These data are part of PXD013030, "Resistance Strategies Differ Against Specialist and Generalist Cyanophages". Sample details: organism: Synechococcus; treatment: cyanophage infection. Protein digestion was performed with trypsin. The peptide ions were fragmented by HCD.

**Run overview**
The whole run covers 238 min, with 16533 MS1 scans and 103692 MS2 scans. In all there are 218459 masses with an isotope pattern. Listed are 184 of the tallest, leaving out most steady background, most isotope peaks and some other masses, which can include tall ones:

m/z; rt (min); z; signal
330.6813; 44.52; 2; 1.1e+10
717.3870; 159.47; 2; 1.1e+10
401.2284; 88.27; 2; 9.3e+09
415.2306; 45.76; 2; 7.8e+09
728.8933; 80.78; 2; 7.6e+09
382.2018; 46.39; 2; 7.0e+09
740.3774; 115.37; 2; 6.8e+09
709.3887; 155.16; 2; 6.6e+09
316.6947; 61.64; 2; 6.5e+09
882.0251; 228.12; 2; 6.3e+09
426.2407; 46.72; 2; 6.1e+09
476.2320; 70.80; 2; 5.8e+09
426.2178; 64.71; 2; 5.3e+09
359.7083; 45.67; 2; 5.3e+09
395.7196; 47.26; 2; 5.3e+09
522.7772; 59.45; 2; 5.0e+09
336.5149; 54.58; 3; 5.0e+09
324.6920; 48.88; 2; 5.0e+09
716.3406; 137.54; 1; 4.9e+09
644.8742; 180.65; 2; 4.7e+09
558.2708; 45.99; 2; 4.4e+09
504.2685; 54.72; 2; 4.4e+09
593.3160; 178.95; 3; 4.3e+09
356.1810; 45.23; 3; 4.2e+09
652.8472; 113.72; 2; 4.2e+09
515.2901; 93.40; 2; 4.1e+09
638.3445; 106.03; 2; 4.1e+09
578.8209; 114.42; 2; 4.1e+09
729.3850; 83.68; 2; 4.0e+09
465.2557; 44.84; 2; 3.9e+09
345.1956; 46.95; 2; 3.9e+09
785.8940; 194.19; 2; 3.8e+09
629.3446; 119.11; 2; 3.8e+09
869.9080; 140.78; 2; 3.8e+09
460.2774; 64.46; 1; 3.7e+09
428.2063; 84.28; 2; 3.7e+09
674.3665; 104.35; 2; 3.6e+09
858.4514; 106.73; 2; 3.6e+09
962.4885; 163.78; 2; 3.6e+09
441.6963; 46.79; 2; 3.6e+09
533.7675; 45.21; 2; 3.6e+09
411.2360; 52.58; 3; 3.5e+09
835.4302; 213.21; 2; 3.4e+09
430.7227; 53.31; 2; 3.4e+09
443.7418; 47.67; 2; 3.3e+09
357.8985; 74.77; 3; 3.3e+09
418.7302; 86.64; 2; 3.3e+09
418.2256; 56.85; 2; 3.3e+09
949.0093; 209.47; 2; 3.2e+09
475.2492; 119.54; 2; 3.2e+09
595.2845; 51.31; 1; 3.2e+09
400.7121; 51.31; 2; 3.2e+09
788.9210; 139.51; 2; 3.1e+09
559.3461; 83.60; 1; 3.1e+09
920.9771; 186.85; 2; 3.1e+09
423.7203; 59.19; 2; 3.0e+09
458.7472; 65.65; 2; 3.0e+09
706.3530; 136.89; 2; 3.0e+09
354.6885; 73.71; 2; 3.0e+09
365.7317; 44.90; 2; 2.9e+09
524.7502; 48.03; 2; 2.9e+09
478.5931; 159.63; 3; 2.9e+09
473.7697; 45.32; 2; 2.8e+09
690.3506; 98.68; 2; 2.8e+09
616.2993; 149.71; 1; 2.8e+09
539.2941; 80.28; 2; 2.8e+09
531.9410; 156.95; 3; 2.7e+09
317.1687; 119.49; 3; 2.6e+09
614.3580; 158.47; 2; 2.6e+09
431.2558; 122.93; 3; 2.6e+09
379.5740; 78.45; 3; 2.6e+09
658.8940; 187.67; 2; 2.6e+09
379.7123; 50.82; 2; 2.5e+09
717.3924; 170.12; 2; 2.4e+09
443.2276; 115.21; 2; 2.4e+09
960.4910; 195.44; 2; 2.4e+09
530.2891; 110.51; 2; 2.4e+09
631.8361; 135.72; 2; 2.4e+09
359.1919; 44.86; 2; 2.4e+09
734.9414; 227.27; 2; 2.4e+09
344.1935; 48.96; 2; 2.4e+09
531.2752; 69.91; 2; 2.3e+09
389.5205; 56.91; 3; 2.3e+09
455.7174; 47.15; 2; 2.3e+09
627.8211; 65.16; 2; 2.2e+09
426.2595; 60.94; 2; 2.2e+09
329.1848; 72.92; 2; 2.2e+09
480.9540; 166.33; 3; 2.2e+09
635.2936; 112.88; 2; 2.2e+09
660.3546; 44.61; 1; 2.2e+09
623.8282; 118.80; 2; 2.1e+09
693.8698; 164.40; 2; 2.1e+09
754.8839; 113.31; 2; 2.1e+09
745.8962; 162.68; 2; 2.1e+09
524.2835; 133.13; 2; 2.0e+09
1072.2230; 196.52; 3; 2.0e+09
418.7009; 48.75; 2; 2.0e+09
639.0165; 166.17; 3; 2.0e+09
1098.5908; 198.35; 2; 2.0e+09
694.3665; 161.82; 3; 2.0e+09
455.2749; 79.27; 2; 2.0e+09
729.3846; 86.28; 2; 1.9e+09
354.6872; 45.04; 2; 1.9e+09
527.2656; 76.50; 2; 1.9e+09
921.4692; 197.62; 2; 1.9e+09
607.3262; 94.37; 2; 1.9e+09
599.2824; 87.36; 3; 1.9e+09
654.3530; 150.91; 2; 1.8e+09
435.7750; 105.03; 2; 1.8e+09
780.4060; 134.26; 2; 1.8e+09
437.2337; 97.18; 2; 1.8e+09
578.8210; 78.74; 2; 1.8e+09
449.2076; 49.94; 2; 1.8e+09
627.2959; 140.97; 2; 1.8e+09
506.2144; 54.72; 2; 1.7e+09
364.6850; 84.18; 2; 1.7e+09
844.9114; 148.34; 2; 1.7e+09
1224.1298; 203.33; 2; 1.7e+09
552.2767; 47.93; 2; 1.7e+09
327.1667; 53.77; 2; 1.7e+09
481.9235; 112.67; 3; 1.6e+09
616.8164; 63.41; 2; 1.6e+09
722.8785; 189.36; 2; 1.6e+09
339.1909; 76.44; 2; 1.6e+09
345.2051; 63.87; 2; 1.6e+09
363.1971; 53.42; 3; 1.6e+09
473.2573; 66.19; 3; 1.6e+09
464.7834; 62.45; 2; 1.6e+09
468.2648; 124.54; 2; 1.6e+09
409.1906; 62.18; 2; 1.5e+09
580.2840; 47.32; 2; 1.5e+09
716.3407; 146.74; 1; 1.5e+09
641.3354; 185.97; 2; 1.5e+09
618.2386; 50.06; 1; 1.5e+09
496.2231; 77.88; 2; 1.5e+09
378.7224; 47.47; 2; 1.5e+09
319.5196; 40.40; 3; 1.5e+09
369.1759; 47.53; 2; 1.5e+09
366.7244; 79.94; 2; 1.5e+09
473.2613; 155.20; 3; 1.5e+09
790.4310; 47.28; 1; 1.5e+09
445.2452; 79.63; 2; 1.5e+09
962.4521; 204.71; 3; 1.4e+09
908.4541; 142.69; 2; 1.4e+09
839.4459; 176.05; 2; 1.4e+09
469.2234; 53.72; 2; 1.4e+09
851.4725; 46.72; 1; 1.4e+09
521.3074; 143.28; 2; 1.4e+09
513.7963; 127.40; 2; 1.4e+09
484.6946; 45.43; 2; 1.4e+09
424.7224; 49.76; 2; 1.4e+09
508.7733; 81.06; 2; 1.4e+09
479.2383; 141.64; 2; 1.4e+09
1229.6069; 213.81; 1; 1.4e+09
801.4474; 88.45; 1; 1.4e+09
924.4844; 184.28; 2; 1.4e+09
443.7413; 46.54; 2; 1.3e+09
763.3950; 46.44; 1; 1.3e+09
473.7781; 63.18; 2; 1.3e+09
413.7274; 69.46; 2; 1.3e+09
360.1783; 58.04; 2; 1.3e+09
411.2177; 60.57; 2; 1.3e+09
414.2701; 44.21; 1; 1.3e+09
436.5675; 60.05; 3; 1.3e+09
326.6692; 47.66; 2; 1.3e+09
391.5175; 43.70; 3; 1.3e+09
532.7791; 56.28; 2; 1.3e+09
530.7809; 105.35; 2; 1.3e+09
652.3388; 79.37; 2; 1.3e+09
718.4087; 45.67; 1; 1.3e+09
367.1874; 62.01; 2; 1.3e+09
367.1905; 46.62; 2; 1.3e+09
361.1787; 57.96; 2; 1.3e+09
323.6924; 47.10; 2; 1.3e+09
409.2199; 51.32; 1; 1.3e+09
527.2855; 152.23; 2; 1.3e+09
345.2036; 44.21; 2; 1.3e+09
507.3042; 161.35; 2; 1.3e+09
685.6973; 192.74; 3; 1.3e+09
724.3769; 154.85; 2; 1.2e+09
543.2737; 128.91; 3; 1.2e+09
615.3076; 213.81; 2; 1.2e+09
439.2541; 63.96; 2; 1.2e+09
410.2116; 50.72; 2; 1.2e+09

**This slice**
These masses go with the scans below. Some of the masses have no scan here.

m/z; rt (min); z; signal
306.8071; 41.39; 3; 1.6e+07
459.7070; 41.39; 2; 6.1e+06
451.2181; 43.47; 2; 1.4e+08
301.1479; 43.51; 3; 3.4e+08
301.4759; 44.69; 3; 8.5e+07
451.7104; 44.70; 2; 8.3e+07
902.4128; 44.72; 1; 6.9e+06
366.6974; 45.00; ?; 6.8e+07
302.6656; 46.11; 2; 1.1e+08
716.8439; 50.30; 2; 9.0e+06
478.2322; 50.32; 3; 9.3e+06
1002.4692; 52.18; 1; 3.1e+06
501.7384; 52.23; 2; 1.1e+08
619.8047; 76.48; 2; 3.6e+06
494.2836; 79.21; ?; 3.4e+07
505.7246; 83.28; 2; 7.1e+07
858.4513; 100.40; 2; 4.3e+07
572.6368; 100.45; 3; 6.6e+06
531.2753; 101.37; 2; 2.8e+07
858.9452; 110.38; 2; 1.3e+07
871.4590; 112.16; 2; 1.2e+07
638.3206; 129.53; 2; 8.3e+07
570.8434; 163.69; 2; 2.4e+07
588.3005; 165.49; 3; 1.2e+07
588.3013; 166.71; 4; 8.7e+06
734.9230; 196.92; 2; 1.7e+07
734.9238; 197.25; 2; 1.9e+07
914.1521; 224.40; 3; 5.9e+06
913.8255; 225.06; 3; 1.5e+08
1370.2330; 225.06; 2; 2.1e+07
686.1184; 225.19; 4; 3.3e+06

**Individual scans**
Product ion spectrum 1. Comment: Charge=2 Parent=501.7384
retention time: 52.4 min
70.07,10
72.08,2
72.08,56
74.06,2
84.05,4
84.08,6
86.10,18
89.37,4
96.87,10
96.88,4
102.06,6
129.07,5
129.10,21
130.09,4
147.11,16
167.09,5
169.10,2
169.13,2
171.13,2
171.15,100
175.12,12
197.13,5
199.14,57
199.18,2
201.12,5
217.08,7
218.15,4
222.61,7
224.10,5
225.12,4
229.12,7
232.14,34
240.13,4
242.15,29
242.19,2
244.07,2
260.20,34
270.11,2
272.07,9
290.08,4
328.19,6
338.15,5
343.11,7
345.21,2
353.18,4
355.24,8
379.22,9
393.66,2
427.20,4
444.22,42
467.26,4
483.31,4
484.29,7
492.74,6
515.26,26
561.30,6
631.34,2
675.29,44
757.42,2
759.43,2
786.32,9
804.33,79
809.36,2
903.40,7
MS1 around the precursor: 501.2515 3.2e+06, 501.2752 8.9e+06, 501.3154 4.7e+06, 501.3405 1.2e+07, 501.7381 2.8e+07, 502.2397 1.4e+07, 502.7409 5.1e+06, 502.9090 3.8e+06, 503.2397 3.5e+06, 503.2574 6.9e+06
Likeliest peptide: VVEC(+57.02)APDGR [0.99]
Peaks accounted for: 70.07 [Imm-P], 72.08 [Imm-V], 84.05 [Imm-E-H2O], 102.06 [Imm-E], 169.10 [int(AP)], 171.15 [a2], 175.12 [y1], 199.14 [b2], 201.12 [int(VE-CO)], 222.61 [y4^2+], 229.12 [int(VE)], 232.14 [y2], 270.11 [int(PDG)], 272.07 [int(EC(+57.02)-H2O)], 290.08 [int(EC(+57.02))], 328.19 [b3], 338.15 [y6^2+], 393.66 [y7-H2O^2+], 427.20 [y4-NH3], 444.22 [y4], 515.26 [y5], 675.29 [y6], 786.32 [y7-H2O], 804.33 [y7], 903.40 [y8]

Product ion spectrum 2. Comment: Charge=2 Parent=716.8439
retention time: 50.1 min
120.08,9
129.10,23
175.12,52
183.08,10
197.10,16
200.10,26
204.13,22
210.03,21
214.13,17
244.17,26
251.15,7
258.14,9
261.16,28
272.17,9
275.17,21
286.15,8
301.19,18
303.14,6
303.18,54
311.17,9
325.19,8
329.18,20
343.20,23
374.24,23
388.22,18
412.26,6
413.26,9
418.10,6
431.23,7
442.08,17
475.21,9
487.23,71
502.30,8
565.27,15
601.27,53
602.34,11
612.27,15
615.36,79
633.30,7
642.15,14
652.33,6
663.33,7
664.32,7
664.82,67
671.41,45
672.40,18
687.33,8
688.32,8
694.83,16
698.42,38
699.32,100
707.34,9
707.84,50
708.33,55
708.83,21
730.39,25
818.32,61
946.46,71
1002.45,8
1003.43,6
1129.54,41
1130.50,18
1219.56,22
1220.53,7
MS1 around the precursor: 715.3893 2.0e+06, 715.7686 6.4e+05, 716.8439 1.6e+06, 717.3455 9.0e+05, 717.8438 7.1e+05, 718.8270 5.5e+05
Likeliest peptide: GRGTDSEDAIQQR [0.99]
Peaks accounted for: 175.12 [y1], 197.10 [b2-NH3], 214.13 [b2], 286.15 [y2-NH3], 303.18 [y2], 431.23 [y3], 487.23 [b5], 601.27 [y11-H2O^2+], 615.36 [y5], 688.32 [y12^2+], 707.84 [precursor-H2O^2+], 708.33 [precursor-NH3^2+], 730.39 [y6], 818.32 [b8], 946.46 [y8], 1002.45 [b10], 1130.50 [b11], 1219.56 [y11]

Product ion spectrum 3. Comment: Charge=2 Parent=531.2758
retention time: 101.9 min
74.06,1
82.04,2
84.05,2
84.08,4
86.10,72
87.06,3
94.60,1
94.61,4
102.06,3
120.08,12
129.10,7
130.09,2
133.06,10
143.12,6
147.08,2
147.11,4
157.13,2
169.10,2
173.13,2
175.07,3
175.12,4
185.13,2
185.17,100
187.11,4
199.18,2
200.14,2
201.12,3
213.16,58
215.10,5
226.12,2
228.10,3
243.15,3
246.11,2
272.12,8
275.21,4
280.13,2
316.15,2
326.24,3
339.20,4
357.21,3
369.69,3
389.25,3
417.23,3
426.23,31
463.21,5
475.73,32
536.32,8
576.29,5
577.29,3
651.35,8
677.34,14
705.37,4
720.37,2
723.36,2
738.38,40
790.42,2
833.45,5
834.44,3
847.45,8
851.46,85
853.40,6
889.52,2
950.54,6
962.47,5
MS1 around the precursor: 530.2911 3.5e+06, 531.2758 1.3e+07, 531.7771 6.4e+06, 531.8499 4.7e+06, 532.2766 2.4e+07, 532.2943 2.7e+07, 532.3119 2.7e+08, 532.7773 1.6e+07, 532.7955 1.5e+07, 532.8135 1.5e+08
Likeliest peptide: VDGLTLC(+57.02)QR [0.99]
Peaks accounted for: 74.06 [Imm-T], 84.05 [Imm-Q-NH3], 86.10 [Imm-L/I], 175.12 [y1], 187.11 [a2], 215.10 [b2], 272.12 [b3], 463.21 [y3], 576.29 [y4], 677.34 [y5], 790.42 [y6], 847.45 [y7], 962.47 [y8]

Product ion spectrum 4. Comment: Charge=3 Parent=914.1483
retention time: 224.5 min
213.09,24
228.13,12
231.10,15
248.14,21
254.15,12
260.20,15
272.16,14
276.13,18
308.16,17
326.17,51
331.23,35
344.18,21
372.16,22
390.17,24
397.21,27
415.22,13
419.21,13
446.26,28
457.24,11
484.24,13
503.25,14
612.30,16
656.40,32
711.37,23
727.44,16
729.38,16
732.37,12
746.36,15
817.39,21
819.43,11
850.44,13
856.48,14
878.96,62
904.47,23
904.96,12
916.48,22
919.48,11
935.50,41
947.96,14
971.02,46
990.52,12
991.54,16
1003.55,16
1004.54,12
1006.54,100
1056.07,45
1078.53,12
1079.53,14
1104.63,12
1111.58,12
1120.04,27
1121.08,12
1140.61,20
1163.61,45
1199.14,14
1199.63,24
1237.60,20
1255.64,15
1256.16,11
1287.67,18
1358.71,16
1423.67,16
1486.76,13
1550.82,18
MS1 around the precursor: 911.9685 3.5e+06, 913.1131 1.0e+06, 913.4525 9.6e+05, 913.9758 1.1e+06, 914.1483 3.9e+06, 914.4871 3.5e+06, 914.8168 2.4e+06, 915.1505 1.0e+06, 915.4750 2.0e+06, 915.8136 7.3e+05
Likeliest peptide: ETLASQVAALGNVQAFHFEAPLN(+0.98)ALK [0.99]
Peaks accounted for: 213.09 [b2-H2O], 228.13 [int(QV)], 231.10 [b2], 254.15 [int(LAS-H2O)], 260.20 [y2], 272.16 [int(LAS)], 326.17 [b3-H2O], 331.23 [y3], 344.18 [b3], 397.21 [b4-H2O], 415.22 [b4], 446.26 [y4], 484.24 [b5-H2O], 612.30 [b6-H2O], 656.40 [y6], 711.37 [b7-H2O], 727.44 [y7], 729.38 [b7], 850.44 [y15^2+], 856.48 [y8], 878.96 [y16^2+], 935.50 [y17^2+], 971.02 [y18^2+], 1003.55 [y9], 1006.54 [y19^2+], 1056.07 [y20^2+], 1111.58 [y21-NH3^2+], 1140.61 [y10], 1163.61 [y22^2+], 1199.14 [y23^2+], 1287.67 [y11], 1358.71 [y12], 1486.76 [y13]

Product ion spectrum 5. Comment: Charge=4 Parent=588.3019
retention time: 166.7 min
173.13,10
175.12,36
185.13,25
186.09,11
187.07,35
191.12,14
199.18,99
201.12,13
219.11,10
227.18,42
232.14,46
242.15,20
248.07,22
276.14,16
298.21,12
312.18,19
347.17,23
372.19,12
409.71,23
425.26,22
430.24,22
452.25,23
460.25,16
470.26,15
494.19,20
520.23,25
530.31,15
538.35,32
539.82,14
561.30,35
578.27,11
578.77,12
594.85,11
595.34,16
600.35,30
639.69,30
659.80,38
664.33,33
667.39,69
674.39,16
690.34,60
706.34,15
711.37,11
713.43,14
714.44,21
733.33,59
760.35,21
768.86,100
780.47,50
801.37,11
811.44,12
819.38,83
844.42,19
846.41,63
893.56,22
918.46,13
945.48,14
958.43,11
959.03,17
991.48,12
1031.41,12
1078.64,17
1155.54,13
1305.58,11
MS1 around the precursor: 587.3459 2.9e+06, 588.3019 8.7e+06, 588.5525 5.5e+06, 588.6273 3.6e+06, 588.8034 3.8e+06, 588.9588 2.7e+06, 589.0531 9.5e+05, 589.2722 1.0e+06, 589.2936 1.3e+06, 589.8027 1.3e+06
Likeliest peptide: GESC(+57.02)PDKQELQGQLIEILHR [0.99]
Peaks accounted for: 175.12 [y1], 187.07 [b2], 312.18 [y2], 372.19 [int(DKQ)], 425.26 [y3], 538.35 [y4], 539.82 [y9^2+], 594.85 [y10-H2O^2+], 595.34 [y10-NH3^2+], 639.69 [y16^3+], 667.39 [y5], 711.37 [int(PDKQEL)], 780.47 [y6], 893.56 [y7], 959.03 [y16^2+], 1031.41 [b9], 1078.64 [y9]
Probably co-isolated: LIAFYDDNHITIDGR (3+), giving 227.18 [b2], 232.14 [y2], 298.21 [b3], 347.17 [y3], 460.25 [y4], 561.30 [y5], 674.39 [y6], 811.44 [y7], 1155.54 [y10]

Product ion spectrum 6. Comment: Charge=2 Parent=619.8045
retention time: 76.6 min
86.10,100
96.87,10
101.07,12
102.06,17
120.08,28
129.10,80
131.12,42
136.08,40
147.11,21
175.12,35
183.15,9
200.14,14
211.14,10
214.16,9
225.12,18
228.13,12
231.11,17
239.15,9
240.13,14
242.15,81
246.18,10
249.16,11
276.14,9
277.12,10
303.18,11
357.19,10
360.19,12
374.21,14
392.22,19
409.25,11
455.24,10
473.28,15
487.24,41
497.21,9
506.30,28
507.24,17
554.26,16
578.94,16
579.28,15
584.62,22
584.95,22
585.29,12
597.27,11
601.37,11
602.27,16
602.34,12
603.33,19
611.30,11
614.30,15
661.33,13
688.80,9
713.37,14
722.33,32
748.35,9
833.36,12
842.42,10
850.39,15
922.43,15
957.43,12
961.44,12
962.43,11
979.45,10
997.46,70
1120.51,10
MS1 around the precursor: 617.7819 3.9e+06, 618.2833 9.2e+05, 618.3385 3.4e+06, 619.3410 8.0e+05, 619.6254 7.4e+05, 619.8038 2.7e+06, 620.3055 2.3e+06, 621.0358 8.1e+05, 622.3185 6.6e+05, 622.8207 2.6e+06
Likeliest peptide: LQFQTNN(+0.98)GSTK [0.98]
Peaks accounted for: 86.10 [Imm-L/I], 101.07 [Imm-Q], 120.08 [Imm-F], 129.10 [y1-H2O], 147.11 [y1], 214.16 [a2], 225.12 [b2-NH3], 242.15 [b2], 392.22 [y4], 507.24 [y5], 554.26 [y10-H2O^2+], 722.33 [y7], 833.36 [y8-NH3], 850.39 [y8], 979.45 [y9-H2O], 997.46 [y9]

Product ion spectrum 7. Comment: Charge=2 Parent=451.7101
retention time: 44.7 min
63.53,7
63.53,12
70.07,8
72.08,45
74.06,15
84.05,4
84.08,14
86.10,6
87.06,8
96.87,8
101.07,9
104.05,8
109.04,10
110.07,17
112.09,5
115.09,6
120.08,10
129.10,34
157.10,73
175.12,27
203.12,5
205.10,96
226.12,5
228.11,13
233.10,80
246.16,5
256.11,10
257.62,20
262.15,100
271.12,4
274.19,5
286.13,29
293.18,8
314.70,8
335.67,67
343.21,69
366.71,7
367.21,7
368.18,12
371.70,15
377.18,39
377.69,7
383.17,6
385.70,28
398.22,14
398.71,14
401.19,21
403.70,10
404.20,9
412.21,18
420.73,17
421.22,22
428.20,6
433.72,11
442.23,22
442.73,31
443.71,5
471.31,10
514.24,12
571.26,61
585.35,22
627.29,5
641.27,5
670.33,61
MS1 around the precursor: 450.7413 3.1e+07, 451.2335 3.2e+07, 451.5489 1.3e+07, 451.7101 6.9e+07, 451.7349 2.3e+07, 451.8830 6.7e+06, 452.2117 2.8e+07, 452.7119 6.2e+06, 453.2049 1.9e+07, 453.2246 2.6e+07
Likeliest peptide: TMVGHN(+0.98)SR [0.99]
Peaks accounted for: 72.08 [Imm-V], 74.06 [a1], 104.05 [Imm-M], 110.07 [Imm-H], 112.09 [Imm-R-NH3], 129.10 [int(VG-CO)], 157.10 [int(VG)], 175.12 [y1], 205.10 [a2], 233.10 [b2], 257.62 [y4^2+], 262.15 [y2], 286.13 [y5^2+], 335.67 [y6^2+], 377.18 [y3], 401.19 [y7^2+], 514.24 [y4], 571.26 [y5], 641.27 [b6], 670.33 [y6]

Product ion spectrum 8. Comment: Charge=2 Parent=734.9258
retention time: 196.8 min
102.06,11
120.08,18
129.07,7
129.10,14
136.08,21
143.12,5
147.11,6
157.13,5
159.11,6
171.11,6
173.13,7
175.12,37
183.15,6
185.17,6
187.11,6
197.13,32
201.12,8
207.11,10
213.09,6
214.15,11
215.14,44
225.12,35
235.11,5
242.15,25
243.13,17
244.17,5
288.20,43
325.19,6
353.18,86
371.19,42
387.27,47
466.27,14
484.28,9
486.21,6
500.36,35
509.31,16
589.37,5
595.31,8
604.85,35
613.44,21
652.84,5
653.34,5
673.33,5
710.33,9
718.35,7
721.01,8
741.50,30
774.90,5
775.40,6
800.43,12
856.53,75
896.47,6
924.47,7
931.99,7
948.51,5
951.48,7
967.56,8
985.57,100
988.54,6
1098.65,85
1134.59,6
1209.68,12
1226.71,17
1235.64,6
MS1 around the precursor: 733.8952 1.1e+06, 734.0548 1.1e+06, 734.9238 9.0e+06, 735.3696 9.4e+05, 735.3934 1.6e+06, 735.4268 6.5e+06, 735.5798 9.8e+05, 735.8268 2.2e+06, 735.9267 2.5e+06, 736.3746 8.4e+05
Likeliest peptide: ELQLEDQLLVLR [0.99]
Peaks accounted for: 102.06 [a1], 175.12 [y1], 214.15 [int(LQ-CO)], 215.14 [a2], 225.12 [b2-H2O], 242.15 [int(LQ)], 243.13 [b2], 288.20 [y2], 353.18 [b3-H2O], 371.19 [b3], 387.27 [y3], 466.27 [b4-H2O], 484.28 [b4], 500.36 [y4], 595.31 [b5-H2O], 604.85 [y10-H2O^2+], 613.44 [y5], 710.33 [b6-H2O], 741.50 [y6], 856.53 [y7], 951.48 [b8-H2O], 967.56 [y8-H2O], 985.57 [y8], 1098.65 [y9], 1209.68 [y10-NH3], 1226.71 [y10]

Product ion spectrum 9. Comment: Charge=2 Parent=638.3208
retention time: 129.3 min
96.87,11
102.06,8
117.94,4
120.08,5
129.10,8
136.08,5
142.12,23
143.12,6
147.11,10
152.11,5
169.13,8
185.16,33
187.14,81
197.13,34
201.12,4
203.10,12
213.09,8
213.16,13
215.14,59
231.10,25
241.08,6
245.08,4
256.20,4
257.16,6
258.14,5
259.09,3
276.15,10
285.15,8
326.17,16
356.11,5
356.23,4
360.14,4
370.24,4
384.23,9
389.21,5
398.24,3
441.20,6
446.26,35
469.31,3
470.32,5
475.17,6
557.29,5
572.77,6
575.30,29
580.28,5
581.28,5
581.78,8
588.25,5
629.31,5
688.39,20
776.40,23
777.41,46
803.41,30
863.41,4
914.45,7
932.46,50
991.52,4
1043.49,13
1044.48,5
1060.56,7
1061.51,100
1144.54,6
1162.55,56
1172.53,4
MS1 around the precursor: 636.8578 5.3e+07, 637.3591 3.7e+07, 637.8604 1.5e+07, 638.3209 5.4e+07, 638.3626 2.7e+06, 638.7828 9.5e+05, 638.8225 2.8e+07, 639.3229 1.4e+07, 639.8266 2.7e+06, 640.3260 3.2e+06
Likeliest peptide: ITEEDIEGLEK [0.99]
Peaks accounted for: 102.06 [Imm-E], 129.10 [y1-H2O], 147.11 [y1], 187.14 [a2], 197.13 [b2-H2O], 203.10 [int(TE-CO)], 213.09 [int(TE-H2O)], 215.14 [b2], 231.10 [int(TE)], 241.08 [int(EE-H2O)], 245.08 [int(ED)], 258.14 [y2-H2O], 259.09 [int(EE)], 276.15 [y2], 326.17 [b3-H2O], 360.14 [int(TEE)], 446.26 [y4], 475.17 [int(TEED)], 557.29 [y5-H2O], 572.77 [y10-H2O^2+], 575.30 [y5], 581.78 [y10^2+], 588.25 [b5], 629.31 [precursor-H2O^2+], 688.39 [y6], 803.41 [y7], 914.45 [y8-H2O], 932.46 [y8], 1043.49 [y9-H2O], 1061.51 [y9], 1144.54 [y10-H2O], 1162.55 [y10]
Probably co-isolated: VIGGGLPVGAYGGR (2+), giving 213.16 [b2], 384.23 [b5], 580.28 [y6], 776.40 [y8], 1060.56 [y12]

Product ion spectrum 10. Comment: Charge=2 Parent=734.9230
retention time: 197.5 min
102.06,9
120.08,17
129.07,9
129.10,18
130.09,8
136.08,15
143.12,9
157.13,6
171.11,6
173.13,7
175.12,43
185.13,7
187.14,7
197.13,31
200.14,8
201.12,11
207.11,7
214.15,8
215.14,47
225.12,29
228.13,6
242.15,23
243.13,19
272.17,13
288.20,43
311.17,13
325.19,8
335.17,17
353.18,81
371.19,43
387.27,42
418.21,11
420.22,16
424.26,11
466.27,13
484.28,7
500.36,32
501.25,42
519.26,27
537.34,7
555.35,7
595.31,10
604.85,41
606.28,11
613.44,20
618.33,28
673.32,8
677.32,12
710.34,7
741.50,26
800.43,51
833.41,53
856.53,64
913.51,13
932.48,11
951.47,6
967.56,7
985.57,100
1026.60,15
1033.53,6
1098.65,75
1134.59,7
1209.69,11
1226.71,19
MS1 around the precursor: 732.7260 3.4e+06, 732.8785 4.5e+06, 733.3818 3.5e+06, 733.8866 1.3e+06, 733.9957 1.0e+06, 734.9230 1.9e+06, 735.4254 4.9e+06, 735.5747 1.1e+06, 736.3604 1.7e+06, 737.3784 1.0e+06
Same precursor as scan 8. Recurring here: scan 8's y3, y4, y5, y6, y7, y8, y9 and y10.
Likeliest peptide: ELQLEDQLLVLR [0.99]
Peaks accounted for: 102.06 [a1], 175.12 [y1], 214.15 [int(LQ-CO)], 215.14 [a2], 225.12 [b2-H2O], 242.15 [int(LQ)], 243.13 [b2], 288.20 [y2], 353.18 [b3-H2O], 371.19 [b3], 387.27 [y3], 466.27 [b4-H2O], 484.28 [b4], 500.36 [y4], 595.31 [b5-H2O], 604.85 [y10-H2O^2+], 613.44 [y5], 710.34 [b6-H2O], 741.50 [y6], 856.53 [y7], 951.47 [b8-H2O], 967.56 [y8-H2O], 985.57 [y8], 1098.65 [y9], 1209.69 [y10-NH3], 1226.71 [y10]

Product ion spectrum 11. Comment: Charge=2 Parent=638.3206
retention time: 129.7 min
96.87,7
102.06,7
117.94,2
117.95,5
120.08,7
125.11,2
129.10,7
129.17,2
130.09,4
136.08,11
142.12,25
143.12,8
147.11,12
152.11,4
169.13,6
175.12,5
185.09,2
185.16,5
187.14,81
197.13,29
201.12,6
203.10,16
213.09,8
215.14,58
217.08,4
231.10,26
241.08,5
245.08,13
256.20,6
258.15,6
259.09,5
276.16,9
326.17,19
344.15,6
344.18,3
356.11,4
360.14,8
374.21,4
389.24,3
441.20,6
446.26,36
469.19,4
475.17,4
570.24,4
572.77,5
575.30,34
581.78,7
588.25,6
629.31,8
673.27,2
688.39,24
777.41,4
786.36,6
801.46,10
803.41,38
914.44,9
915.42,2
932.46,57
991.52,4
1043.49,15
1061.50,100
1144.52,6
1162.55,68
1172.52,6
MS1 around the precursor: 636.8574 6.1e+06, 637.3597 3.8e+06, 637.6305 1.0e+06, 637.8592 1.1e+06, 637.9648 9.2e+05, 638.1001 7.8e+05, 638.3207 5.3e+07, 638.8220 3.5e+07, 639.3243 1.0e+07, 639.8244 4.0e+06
The same precursor as scan 9 and at about the same time. Recurring here: scan 9's y4, y5, y6, y7, y8, y9, y10 and y10^2+.
Likeliest peptide: ITEEDIEGLEK [0.99]
Peaks accounted for: 102.06 [Imm-E], 129.10 [y1-H2O], 130.09 [y1-NH3], 147.11 [y1], 187.14 [a2], 197.13 [b2-H2O], 203.10 [int(TE-CO)], 213.09 [int(TE-H2O)], 215.14 [b2], 217.08 [int(ED-CO)], 231.10 [int(TE)], 241.08 [int(EE-H2O)], 245.08 [int(ED)], 258.15 [y2-H2O], 259.09 [int(EE)], 276.16 [y2], 326.17 [b3-H2O], 344.18 [b3], 360.14 [int(TEE)], 389.24 [y3], 446.26 [y4], 475.17 [int(TEED)], 570.24 [b5-H2O], 572.77 [y10-H2O^2+], 575.30 [y5], 581.78 [y10^2+], 588.25 [b5], 688.39 [y6], 803.41 [y7], 914.44 [y8-H2O], 932.46 [y8], 1043.49 [y9-H2O], 1061.50 [y9], 1162.55 [y10]

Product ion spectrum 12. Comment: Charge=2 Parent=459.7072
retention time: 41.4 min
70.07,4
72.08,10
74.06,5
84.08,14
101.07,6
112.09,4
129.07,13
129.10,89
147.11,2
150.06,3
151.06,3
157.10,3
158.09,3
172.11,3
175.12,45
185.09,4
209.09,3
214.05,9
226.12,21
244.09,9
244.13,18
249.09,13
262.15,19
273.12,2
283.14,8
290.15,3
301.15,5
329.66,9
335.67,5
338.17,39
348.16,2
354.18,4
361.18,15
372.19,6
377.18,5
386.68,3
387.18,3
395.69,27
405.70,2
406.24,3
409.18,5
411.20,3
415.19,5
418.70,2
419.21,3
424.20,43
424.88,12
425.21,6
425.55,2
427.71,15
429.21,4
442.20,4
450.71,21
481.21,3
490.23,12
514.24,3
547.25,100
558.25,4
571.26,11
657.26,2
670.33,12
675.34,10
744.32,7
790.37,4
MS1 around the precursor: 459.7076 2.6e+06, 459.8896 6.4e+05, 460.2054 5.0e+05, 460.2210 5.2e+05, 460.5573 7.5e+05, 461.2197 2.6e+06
Compared with scan 7, the neutral mass is about 15.99 Da heavier. Recurring here: scan 7's y1, y2, y3, y4, y5, y6 and y6^2+. Shifted by that mass, divided by the ion's charge: scan 7's b2 to 249.09, b6 to 657.26, y7^2+ to 409.18.
Likeliest peptide: TM(+15.99)VGHN(+0.98)SR [0.99]
Peaks accounted for: 72.08 [Imm-V], 74.06 [a1], 112.09 [Imm-R-NH3], 158.09 [y1-NH3], 175.12 [y1], 185.09 [b2-CH4SO], 249.09 [b2], 262.15 [y2], 335.67 [y6^2+], 348.16 [b3], 377.18 [y3], 409.18 [y7^2+], 427.71 [precursor-CH4SO^2+], 514.24 [y4], 571.26 [y5], 657.26 [b6], 670.33 [y6]

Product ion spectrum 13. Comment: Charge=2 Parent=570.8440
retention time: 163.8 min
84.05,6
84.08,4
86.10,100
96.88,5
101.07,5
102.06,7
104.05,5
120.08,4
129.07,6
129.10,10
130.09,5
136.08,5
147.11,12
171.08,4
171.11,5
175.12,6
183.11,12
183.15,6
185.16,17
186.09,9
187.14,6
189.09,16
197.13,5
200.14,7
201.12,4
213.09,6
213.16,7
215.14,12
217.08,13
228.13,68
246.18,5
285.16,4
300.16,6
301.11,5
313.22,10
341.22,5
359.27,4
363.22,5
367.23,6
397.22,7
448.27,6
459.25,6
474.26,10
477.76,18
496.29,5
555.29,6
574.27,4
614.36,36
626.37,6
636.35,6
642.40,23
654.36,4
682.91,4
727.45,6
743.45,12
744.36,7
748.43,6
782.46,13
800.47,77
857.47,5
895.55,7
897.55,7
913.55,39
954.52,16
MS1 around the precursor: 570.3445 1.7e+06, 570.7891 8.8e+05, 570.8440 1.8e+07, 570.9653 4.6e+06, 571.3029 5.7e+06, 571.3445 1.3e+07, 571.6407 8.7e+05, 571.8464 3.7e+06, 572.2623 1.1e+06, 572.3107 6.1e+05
Likeliest peptide: AGVIGTPWLVK [0.99]
Peaks accounted for: 84.08 [Imm-K-NH3], 86.10 [Imm-L/I], 101.07 [a2], 129.07 [b2], 129.10 [y1-H2O], 130.09 [y1-NH3], 147.11 [y1], 171.11 [int(IG)], 185.16 [int(VI-CO)], 200.14 [a3], 213.16 [int(VI)], 228.13 [b3], 246.18 [y2], 313.22 [a4], 341.22 [b4], 359.27 [y3], 363.22 [y6-H2O^2+], 397.22 [int(PWL)], 448.27 [y8-H2O^2+], 496.29 [int(PWLV)], 642.40 [y5], 743.45 [y6], 782.46 [y7-H2O], 800.47 [y7], 895.55 [y8-H2O], 913.55 [y8]

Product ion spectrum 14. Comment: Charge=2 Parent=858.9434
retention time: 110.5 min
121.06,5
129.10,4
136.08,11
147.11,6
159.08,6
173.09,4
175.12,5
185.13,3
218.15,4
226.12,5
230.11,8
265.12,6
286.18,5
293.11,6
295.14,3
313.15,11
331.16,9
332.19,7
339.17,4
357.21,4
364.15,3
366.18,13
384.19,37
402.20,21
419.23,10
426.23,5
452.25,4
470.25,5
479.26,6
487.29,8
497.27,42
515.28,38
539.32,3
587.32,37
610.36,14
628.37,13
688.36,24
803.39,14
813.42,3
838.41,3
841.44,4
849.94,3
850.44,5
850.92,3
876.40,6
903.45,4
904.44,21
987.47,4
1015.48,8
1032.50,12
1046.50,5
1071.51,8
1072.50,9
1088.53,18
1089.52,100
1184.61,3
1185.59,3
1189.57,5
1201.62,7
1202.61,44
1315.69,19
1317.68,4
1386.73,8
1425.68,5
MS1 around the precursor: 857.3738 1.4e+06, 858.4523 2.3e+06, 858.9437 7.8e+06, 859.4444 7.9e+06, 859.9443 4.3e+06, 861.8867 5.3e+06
Likeliest peptide: SAATALIGQTN(+0.98)TPASGGAK [0.99]
Peaks accounted for: 129.10 [y1-H2O], 147.11 [y1], 159.08 [b2], 173.09 [int(AT)], 185.13 [int(AL)], 218.15 [y2], 230.11 [b3], 286.18 [int(TAL)], 313.15 [b4-H2O], 331.16 [b4], 332.19 [y4], 357.21 [int(ATAL)], 384.19 [b5-H2O], 402.20 [b5], 419.23 [y5], 487.29 [a6], 497.27 [b6-H2O], 515.28 [b6], 587.32 [y7], 610.36 [b7-H2O], 628.37 [b7], 688.36 [y8], 803.39 [y9], 849.94 [precursor-H2O^2+], 850.44 [precursor-NH3^2+], 904.44 [y10], 1015.48 [y11-NH3], 1032.50 [y11], 1071.51 [y12-H2O], 1089.52 [y12], 1185.59 [y13-NH3], 1202.61 [y13], 1315.69 [y14], 1386.73 [y15], 1425.68 [b16-NH3]

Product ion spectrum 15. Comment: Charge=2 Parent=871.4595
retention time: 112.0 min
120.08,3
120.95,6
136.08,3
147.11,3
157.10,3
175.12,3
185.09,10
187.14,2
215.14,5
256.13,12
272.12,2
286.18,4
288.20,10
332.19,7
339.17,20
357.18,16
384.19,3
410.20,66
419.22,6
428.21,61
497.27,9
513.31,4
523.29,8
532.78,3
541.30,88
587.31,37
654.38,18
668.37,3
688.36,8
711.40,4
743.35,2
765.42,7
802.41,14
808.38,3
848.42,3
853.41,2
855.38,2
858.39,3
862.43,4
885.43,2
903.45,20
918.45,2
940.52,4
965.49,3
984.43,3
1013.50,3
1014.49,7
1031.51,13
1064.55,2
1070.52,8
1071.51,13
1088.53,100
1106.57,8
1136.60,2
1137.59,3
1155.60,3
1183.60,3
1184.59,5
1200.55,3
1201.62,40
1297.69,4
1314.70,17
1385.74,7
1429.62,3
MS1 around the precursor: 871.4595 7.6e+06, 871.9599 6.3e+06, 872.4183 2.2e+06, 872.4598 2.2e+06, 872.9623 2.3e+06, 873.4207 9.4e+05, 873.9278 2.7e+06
Against scan 14, the neutral mass is about 25.03 Da heavier. Shared peaks include that scan's y1, y4, y5, y7 and y8.
Likeliest peptide: (+26.02)-SAATALIGQTNTPASGGAK [0.85]
Peaks accounted for: 147.11 [y1], 157.10 [a2], 185.09 [b2], 256.13 [b3], 286.18 [int(TAL)], 332.19 [y4], 339.17 [b4-H2O], 357.18 [b4], 384.19 [int(NTPA)], 410.20 [b5-H2O], 419.22 [y5], 428.21 [b5], 513.31 [a6], 523.29 [b6-H2O], 541.30 [b6], 587.31 [y7], 654.38 [b7], 688.36 [y8], 711.40 [b8], 802.41 [y9], 903.45 [y10], 940.52 [b10], 1013.50 [y11-H2O], 1014.49 [y11-NH3], 1031.51 [y11], 1070.52 [y12-H2O], 1071.51 [y12-NH3], 1088.53 [y12], 1137.59 [b12-H2O], 1155.60 [b12], 1183.60 [y13-H2O], 1184.59 [y13-NH3], 1201.62 [y13], 1314.70 [y14], 1385.74 [y15]

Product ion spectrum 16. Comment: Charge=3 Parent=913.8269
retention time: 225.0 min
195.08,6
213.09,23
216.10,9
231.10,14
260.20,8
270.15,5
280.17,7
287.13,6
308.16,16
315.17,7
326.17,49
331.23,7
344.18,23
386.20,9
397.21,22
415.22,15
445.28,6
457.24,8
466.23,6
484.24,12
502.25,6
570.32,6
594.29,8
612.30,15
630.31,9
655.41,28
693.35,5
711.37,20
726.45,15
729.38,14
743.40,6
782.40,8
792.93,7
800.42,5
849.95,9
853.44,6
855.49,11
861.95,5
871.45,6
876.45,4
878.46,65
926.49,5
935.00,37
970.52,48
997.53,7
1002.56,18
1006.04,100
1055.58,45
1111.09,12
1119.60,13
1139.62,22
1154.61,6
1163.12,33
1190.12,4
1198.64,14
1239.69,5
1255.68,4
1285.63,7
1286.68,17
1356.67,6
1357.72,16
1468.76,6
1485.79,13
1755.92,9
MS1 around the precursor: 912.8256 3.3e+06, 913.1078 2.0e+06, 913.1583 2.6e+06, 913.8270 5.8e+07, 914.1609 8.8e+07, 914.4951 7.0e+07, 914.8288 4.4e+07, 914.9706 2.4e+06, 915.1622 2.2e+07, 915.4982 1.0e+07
Relative to scan 4, the neutral mass is about 0.96 Da lighter. Recurring here: scan 4's b2, b3, b4, b7, y2 and y3. Shifted by that mass, divided by the ion's charge: that scan's y10 to 1139.62, y11 to 1286.68, y12 to 1357.72, y13 to 1485.79, y15^2+ to 849.95.
Likeliest peptide: ETLASQVAALGNVQAFHFEAPLNALK [0.90]
Peaks accounted for: 213.09 [b2-H2O], 216.10 [int(SQ)], 231.10 [b2], 260.20 [y2], 287.13 [int(ASQ)], 315.17 [int(SQV)], 326.17 [b3-H2O], 331.23 [y3], 344.18 [b3], 386.20 [int(ASQV)], 397.21 [b4-H2O], 415.22 [b4], 445.28 [y4], 484.24 [b5-H2O], 502.25 [b5], 612.30 [b6-H2O], 630.31 [b6], 655.41 [y6], 711.37 [b7-H2O], 726.45 [y7], 729.38 [b7], 743.40 [y13^2+], 782.40 [b8-H2O], 792.93 [y14^2+], 800.42 [b8], 849.95 [y15^2+], 853.44 [b9-H2O], 855.49 [y8], 871.45 [b9], 878.46 [y16^2+], 926.49 [y17-NH3^2+], 935.00 [y17^2+], 970.52 [y18^2+], 997.53 [y19-NH3^2+], 1002.56 [y9], 1006.04 [y19^2+], 1055.58 [y20^2+], 1111.09 [y21-NH3^2+], 1119.60 [y21^2+], 1139.62 [y10], 1154.61 [y22-NH3^2+], 1163.12 [y22^2+], 1190.12 [y23-NH3^2+], 1198.64 [y23^2+], 1286.68 [y11], 1357.72 [y12], 1468.76 [y13-NH3], 1485.79 [y13], 1755.92 [y16]

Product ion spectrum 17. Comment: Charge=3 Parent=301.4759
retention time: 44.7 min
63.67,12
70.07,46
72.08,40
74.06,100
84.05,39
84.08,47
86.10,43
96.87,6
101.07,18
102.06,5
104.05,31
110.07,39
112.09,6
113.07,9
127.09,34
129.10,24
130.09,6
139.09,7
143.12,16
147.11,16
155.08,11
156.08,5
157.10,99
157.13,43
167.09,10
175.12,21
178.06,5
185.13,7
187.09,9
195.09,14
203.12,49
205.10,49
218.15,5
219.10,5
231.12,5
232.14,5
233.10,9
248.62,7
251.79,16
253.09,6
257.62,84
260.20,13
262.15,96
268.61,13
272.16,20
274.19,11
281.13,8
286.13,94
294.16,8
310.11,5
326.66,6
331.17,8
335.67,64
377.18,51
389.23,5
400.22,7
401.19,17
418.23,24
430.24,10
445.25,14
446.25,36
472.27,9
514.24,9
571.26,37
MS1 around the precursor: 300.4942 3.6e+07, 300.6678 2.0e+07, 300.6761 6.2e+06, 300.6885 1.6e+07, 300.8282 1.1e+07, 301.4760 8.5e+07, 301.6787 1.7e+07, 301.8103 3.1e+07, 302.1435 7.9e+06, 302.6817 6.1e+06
The same neutral mass as scan 7, at another charge and at about the same time. The peaks in common include that scan's y2, y3, y4, y4^2+, y5, y5^2+, y6^2+ and y7^2+.
Likeliest peptide: TMVGHN(+0.98)SR [0.99]
Peaks accounted for: 72.08 [Imm-V], 74.06 [a1], 104.05 [Imm-M], 110.07 [Imm-H], 112.09 [Imm-R-NH3], 129.10 [int(VG-CO)], 157.10 [int(VG)], 167.09 [int(GH-CO)], 175.12 [y1], 195.09 [int(GH)], 203.12 [int(MV-CO)], 205.10 [a2], 231.12 [int(MV)], 233.10 [b2], 248.62 [y4-H2O^2+], 253.09 [int(HN(+0.98))], 257.62 [y4^2+], 262.15 [y2], 286.13 [y5^2+], 294.16 [int(VGH)], 310.11 [int(GHN(+0.98))], 326.66 [y6-H2O^2+], 335.67 [y6^2+], 377.18 [y3], 401.19 [y7^2+], 514.24 [y4], 571.26 [y5]

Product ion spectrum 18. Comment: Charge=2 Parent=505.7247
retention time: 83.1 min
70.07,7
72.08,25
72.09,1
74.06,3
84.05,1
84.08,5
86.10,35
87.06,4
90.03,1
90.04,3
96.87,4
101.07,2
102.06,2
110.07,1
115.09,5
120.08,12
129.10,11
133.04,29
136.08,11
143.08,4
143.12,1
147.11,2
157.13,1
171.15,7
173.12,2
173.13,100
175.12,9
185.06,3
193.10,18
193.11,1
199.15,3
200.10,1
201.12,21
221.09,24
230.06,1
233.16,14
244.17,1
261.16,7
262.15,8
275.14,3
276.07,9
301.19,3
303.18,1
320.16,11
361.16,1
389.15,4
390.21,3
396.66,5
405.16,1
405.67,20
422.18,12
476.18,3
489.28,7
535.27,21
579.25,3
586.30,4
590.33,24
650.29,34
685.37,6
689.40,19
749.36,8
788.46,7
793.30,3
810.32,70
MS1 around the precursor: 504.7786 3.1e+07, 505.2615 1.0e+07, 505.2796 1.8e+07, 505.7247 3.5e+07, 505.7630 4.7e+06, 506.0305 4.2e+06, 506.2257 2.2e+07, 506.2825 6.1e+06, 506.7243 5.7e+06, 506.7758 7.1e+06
Likeliest peptide: SLC(+57.02)DLC(+57.02)SR [0.99]
Peaks accounted for: 86.10 [Imm-L/I], 133.04 [Imm-C(cam)], 173.13 [a2], 175.12 [y1], 201.12 [b2], 262.15 [y2], 276.07 [int(C(+57.02)D)], 361.16 [b3], 389.15 [int(LC(+57.02)D)], 396.66 [y6-H2O^2+], 405.16 [y3-NH3], 405.67 [y6^2+], 422.18 [y3], 476.18 [b4], 535.27 [y4], 650.29 [y5], 793.30 [y6-NH3], 810.32 [y6]
Probably co-isolated: GYVVTVQSR (2+), giving 221.09 [b2], 320.16 [b3], 390.21 [y3], 489.28 [y4], 590.33 [y5], 689.40 [y6], 788.46 [y7]

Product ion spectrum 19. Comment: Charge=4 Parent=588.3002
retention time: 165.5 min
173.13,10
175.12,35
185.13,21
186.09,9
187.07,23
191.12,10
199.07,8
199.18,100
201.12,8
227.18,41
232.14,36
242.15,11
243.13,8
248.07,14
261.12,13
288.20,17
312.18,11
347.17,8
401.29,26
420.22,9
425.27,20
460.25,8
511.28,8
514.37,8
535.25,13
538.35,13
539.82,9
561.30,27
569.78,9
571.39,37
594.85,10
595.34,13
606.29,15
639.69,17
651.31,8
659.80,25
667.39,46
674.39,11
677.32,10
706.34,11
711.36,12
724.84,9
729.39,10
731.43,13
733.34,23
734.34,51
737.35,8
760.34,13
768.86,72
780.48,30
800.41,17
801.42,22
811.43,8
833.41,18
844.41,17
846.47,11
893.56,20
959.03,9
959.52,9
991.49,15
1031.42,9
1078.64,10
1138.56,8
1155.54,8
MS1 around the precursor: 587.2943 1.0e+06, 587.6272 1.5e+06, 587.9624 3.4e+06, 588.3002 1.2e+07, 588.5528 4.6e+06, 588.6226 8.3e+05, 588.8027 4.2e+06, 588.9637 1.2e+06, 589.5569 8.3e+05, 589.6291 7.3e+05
The same precursor as scan 5. Recurring here: scan 5's y4, y5, y6, y7, y9, y9^2+, y16^2+ and y16^3+.
Likeliest peptide: GESC(+57.02)PDKQELQGQLIEILHR [0.99]
Peaks accounted for: 175.12 [y1], 187.07 [b2], 312.18 [y2], 425.27 [y3], 538.35 [y4], 539.82 [y9^2+], 594.85 [y10-H2O^2+], 595.34 [y10-NH3^2+], 639.69 [y16^3+], 667.39 [y5], 780.48 [y6], 833.41 [b15-H2O^2+], 893.56 [y7], 959.03 [y16^2+], 1031.42 [b9], 1078.64 [y9]
Probably co-isolated: LLEEGMAGDNC(+57.02)GLLLR (3+), giving 227.18 [b2], 288.20 [y2], 401.29 [y3], 514.37 [y4], 571.39 [y5], 731.43 [y6]

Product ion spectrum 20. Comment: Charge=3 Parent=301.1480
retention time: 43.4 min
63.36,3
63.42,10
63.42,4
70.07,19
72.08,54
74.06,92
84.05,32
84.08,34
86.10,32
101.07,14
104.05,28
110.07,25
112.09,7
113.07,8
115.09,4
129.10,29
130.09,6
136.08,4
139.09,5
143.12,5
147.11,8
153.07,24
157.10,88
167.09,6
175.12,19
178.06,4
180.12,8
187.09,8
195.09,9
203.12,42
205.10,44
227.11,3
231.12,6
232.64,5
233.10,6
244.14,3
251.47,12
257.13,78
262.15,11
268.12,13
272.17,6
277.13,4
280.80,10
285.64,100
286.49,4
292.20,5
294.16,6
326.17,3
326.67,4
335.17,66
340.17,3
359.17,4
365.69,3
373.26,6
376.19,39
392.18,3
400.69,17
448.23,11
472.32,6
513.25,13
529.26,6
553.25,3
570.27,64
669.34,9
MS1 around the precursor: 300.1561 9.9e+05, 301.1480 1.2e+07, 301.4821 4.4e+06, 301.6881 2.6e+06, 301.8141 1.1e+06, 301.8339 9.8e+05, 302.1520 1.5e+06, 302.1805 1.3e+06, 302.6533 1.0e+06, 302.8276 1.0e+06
Against scan 7, this peptide measures about 0.98 Da lighter. Recurring here: that scan's b2, y1 and y2. Shifted by that mass, divided by the ion's charge: that scan's y3 to 376.19, y4 to 513.25, y4^2+ to 257.13, y5 to 570.27, y5^2+ to 285.64.
Likeliest peptide: TMVGHNSR [0.99]
Peaks accounted for: 72.08 [Imm-V], 74.06 [a1], 104.05 [Imm-M], 110.07 [Imm-H], 112.09 [Imm-R-NH3], 129.10 [int(VG-CO)], 157.10 [int(VG)], 167.09 [int(GH-CO)], 175.12 [y1], 195.09 [int(GH)], 203.12 [int(MV-CO)], 205.10 [a2], 231.12 [int(MV)], 233.10 [b2], 244.14 [y2-H2O], 257.13 [y4^2+], 262.15 [y2], 277.13 [y5-NH3^2+], 285.64 [y5^2+], 294.16 [int(VGH)], 326.17 [y6-H2O^2+], 326.67 [y6-NH3^2+], 335.17 [y6^2+], 359.17 [y3-NH3], 376.19 [y3], 392.18 [y7-NH3^2+], 400.69 [y7^2+], 513.25 [y4], 553.25 [y5-NH3], 570.27 [y5], 669.34 [y6]

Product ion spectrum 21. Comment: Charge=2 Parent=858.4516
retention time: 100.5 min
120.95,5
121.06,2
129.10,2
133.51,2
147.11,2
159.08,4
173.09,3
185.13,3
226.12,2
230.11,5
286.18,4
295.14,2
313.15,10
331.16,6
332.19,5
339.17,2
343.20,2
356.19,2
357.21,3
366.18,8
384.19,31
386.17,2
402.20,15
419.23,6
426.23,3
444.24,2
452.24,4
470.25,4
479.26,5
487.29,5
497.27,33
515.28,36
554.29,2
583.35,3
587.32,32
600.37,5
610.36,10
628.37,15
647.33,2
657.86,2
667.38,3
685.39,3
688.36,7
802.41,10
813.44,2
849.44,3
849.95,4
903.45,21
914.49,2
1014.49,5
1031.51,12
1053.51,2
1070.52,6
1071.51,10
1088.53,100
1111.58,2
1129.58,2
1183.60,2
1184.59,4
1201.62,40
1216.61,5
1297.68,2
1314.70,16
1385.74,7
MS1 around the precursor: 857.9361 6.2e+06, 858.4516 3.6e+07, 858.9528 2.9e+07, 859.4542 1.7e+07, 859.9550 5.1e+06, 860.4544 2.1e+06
Relative to scan 14, the neutral mass is about 0.98 Da lighter. Recurring here: that scan's b5, b6, b7, y1, y4, y5, y7 and y8. Moved by the same mass: scan 14's y9 to 802.41, y10 to 903.45, y11 to 1031.51, y12 to 1088.53, y13 to 1201.62.
Likeliest peptide: SAATALIGQTNTPASGGAK [0.99]
Peaks accounted for: 129.10 [y1-H2O], 147.11 [y1], 159.08 [b2], 173.09 [int(AT)], 185.13 [int(AL)], 230.11 [b3], 286.18 [int(TAL)], 313.15 [b4-H2O], 331.16 [b4], 332.19 [y4], 357.21 [int(ATAL)], 384.19 [b5-H2O], 402.20 [b5], 419.23 [y5], 487.29 [a6], 497.27 [b6-H2O], 515.28 [b6], 587.32 [y7], 600.37 [a7], 610.36 [b7-H2O], 628.37 [b7], 657.86 [y14^2+], 667.38 [b8-H2O], 685.39 [b8], 688.36 [y8], 802.41 [y9], 813.44 [b9], 849.44 [precursor-H2O^2+], 849.95 [precursor-NH3^2+], 903.45 [y10], 914.49 [b10], 1014.49 [y11-NH3], 1031.51 [y11], 1070.52 [y12-H2O], 1071.51 [y12-NH3], 1088.53 [y12], 1111.58 [b12-H2O], 1129.58 [b12], 1183.60 [y13-H2O], 1184.59 [y13-NH3], 1201.62 [y13], 1297.68 [b14], 1314.70 [y14], 1385.74 [y15]

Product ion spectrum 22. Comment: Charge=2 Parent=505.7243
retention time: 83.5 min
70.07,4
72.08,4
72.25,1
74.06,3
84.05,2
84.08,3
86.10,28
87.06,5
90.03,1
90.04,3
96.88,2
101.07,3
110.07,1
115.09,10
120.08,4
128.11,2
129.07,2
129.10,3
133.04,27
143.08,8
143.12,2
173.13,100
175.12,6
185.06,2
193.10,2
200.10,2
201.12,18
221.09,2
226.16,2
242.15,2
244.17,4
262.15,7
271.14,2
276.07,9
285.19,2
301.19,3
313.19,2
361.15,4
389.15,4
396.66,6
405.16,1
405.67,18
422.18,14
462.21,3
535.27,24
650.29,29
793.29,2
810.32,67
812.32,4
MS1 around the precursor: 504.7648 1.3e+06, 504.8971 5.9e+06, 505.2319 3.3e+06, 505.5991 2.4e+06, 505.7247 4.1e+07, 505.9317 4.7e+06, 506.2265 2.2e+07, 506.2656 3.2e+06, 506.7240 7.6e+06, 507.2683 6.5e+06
Same precursor as scan 18 and at about the same time. The peaks in common include scan 18's b3, y1, y2, y3, y4, y5, y6 and y6^2+.
Likeliest peptide: SLC(+57.02)DLC(+57.02)SR [0.99]
Peaks accounted for: 86.10 [Imm-L/I], 133.04 [Imm-C(cam)], 173.13 [a2], 175.12 [y1], 201.12 [b2], 262.15 [y2], 276.07 [int(C(+57.02)D)], 361.15 [b3], 389.15 [int(LC(+57.02)D)], 396.66 [y6-H2O^2+], 405.16 [y3-NH3], 405.67 [y6^2+], 422.18 [y3], 462.21 [y7^2+], 535.27 [y4], 650.29 [y5], 793.29 [y6-NH3], 810.32 [y6]

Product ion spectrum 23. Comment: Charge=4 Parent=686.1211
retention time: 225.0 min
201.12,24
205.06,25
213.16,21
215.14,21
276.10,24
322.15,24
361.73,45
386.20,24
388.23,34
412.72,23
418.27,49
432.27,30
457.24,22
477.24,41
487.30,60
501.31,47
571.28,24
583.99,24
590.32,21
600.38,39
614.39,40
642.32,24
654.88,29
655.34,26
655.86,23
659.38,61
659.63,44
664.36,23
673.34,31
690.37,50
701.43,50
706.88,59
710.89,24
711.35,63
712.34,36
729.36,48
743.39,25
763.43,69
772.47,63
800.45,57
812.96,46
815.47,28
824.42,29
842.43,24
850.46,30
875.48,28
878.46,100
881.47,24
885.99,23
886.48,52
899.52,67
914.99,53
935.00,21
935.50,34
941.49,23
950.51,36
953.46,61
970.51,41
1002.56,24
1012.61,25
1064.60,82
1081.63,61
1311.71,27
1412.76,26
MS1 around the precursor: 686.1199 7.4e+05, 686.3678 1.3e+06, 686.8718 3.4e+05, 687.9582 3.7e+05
Likeliest peptide: ETLASQVAALGNVQAFHFEAPLNALK isolated at M+2 [0.60]
Peaks accounted for: 712.34 [b7-NH3], 729.36 [b7], 743.39 [y13^2+], 878.46 [y16^2+], 935.00 [y17^2+], 935.50 [y17^2+ M+1], 970.51 [y18^2+], 1002.56 [y9]

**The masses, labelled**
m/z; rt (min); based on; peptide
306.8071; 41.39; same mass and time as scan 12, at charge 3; TM(+15.99)VGHN(+0.98)SR
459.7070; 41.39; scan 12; TM(+15.99)VGHN(+0.98)SR
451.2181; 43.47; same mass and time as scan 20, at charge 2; TMVGHNSR
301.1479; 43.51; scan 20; TMVGHNSR
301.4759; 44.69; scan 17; TMVGHN(+0.98)SR
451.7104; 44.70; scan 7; TMVGHN(+0.98)SR
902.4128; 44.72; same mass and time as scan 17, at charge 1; TMVGHN(+0.98)SR
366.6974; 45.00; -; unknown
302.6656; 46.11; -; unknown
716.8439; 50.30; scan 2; GRGTDSEDAIQQR
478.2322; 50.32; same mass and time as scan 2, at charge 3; GRGTDSEDAIQQR
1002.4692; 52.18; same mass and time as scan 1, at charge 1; VVEC(+57.02)APDGR
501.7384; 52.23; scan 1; VVEC(+57.02)APDGR
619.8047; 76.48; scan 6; LQFQTNN(+0.98)GSTK
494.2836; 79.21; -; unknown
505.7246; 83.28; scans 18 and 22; SLC(+57.02)DLC(+57.02)SR
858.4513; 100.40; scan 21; SAATALIGQTNTPASGGAK
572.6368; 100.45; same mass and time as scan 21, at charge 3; SAATALIGQTNTPASGGAK
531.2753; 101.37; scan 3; VDGLTLC(+57.02)QR
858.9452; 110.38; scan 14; SAATALIGQTN(+0.98)TPASGGAK
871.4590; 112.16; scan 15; (+26.02)-SAATALIGQTNTPASGGAK
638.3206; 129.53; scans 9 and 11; ITEEDIEGLEK
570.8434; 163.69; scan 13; AGVIGTPWLVK
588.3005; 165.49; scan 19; GESC(+57.02)PDKQELQGQLIEILHR
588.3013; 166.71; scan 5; GESC(+57.02)PDKQELQGQLIEILHR
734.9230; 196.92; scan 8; ELQLEDQLLVLR
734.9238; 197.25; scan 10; ELQLEDQLLVLR
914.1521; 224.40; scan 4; ETLASQVAALGNVQAFHFEAPLN(+0.98)ALK
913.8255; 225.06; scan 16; ETLASQVAALGNVQAFHFEAPLNALK
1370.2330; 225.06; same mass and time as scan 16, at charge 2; ETLASQVAALGNVQAFHFEAPLNALK
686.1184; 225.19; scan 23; ETLASQVAALGNVQAFHFEAPLNALK isolated at M+2 (uncertain)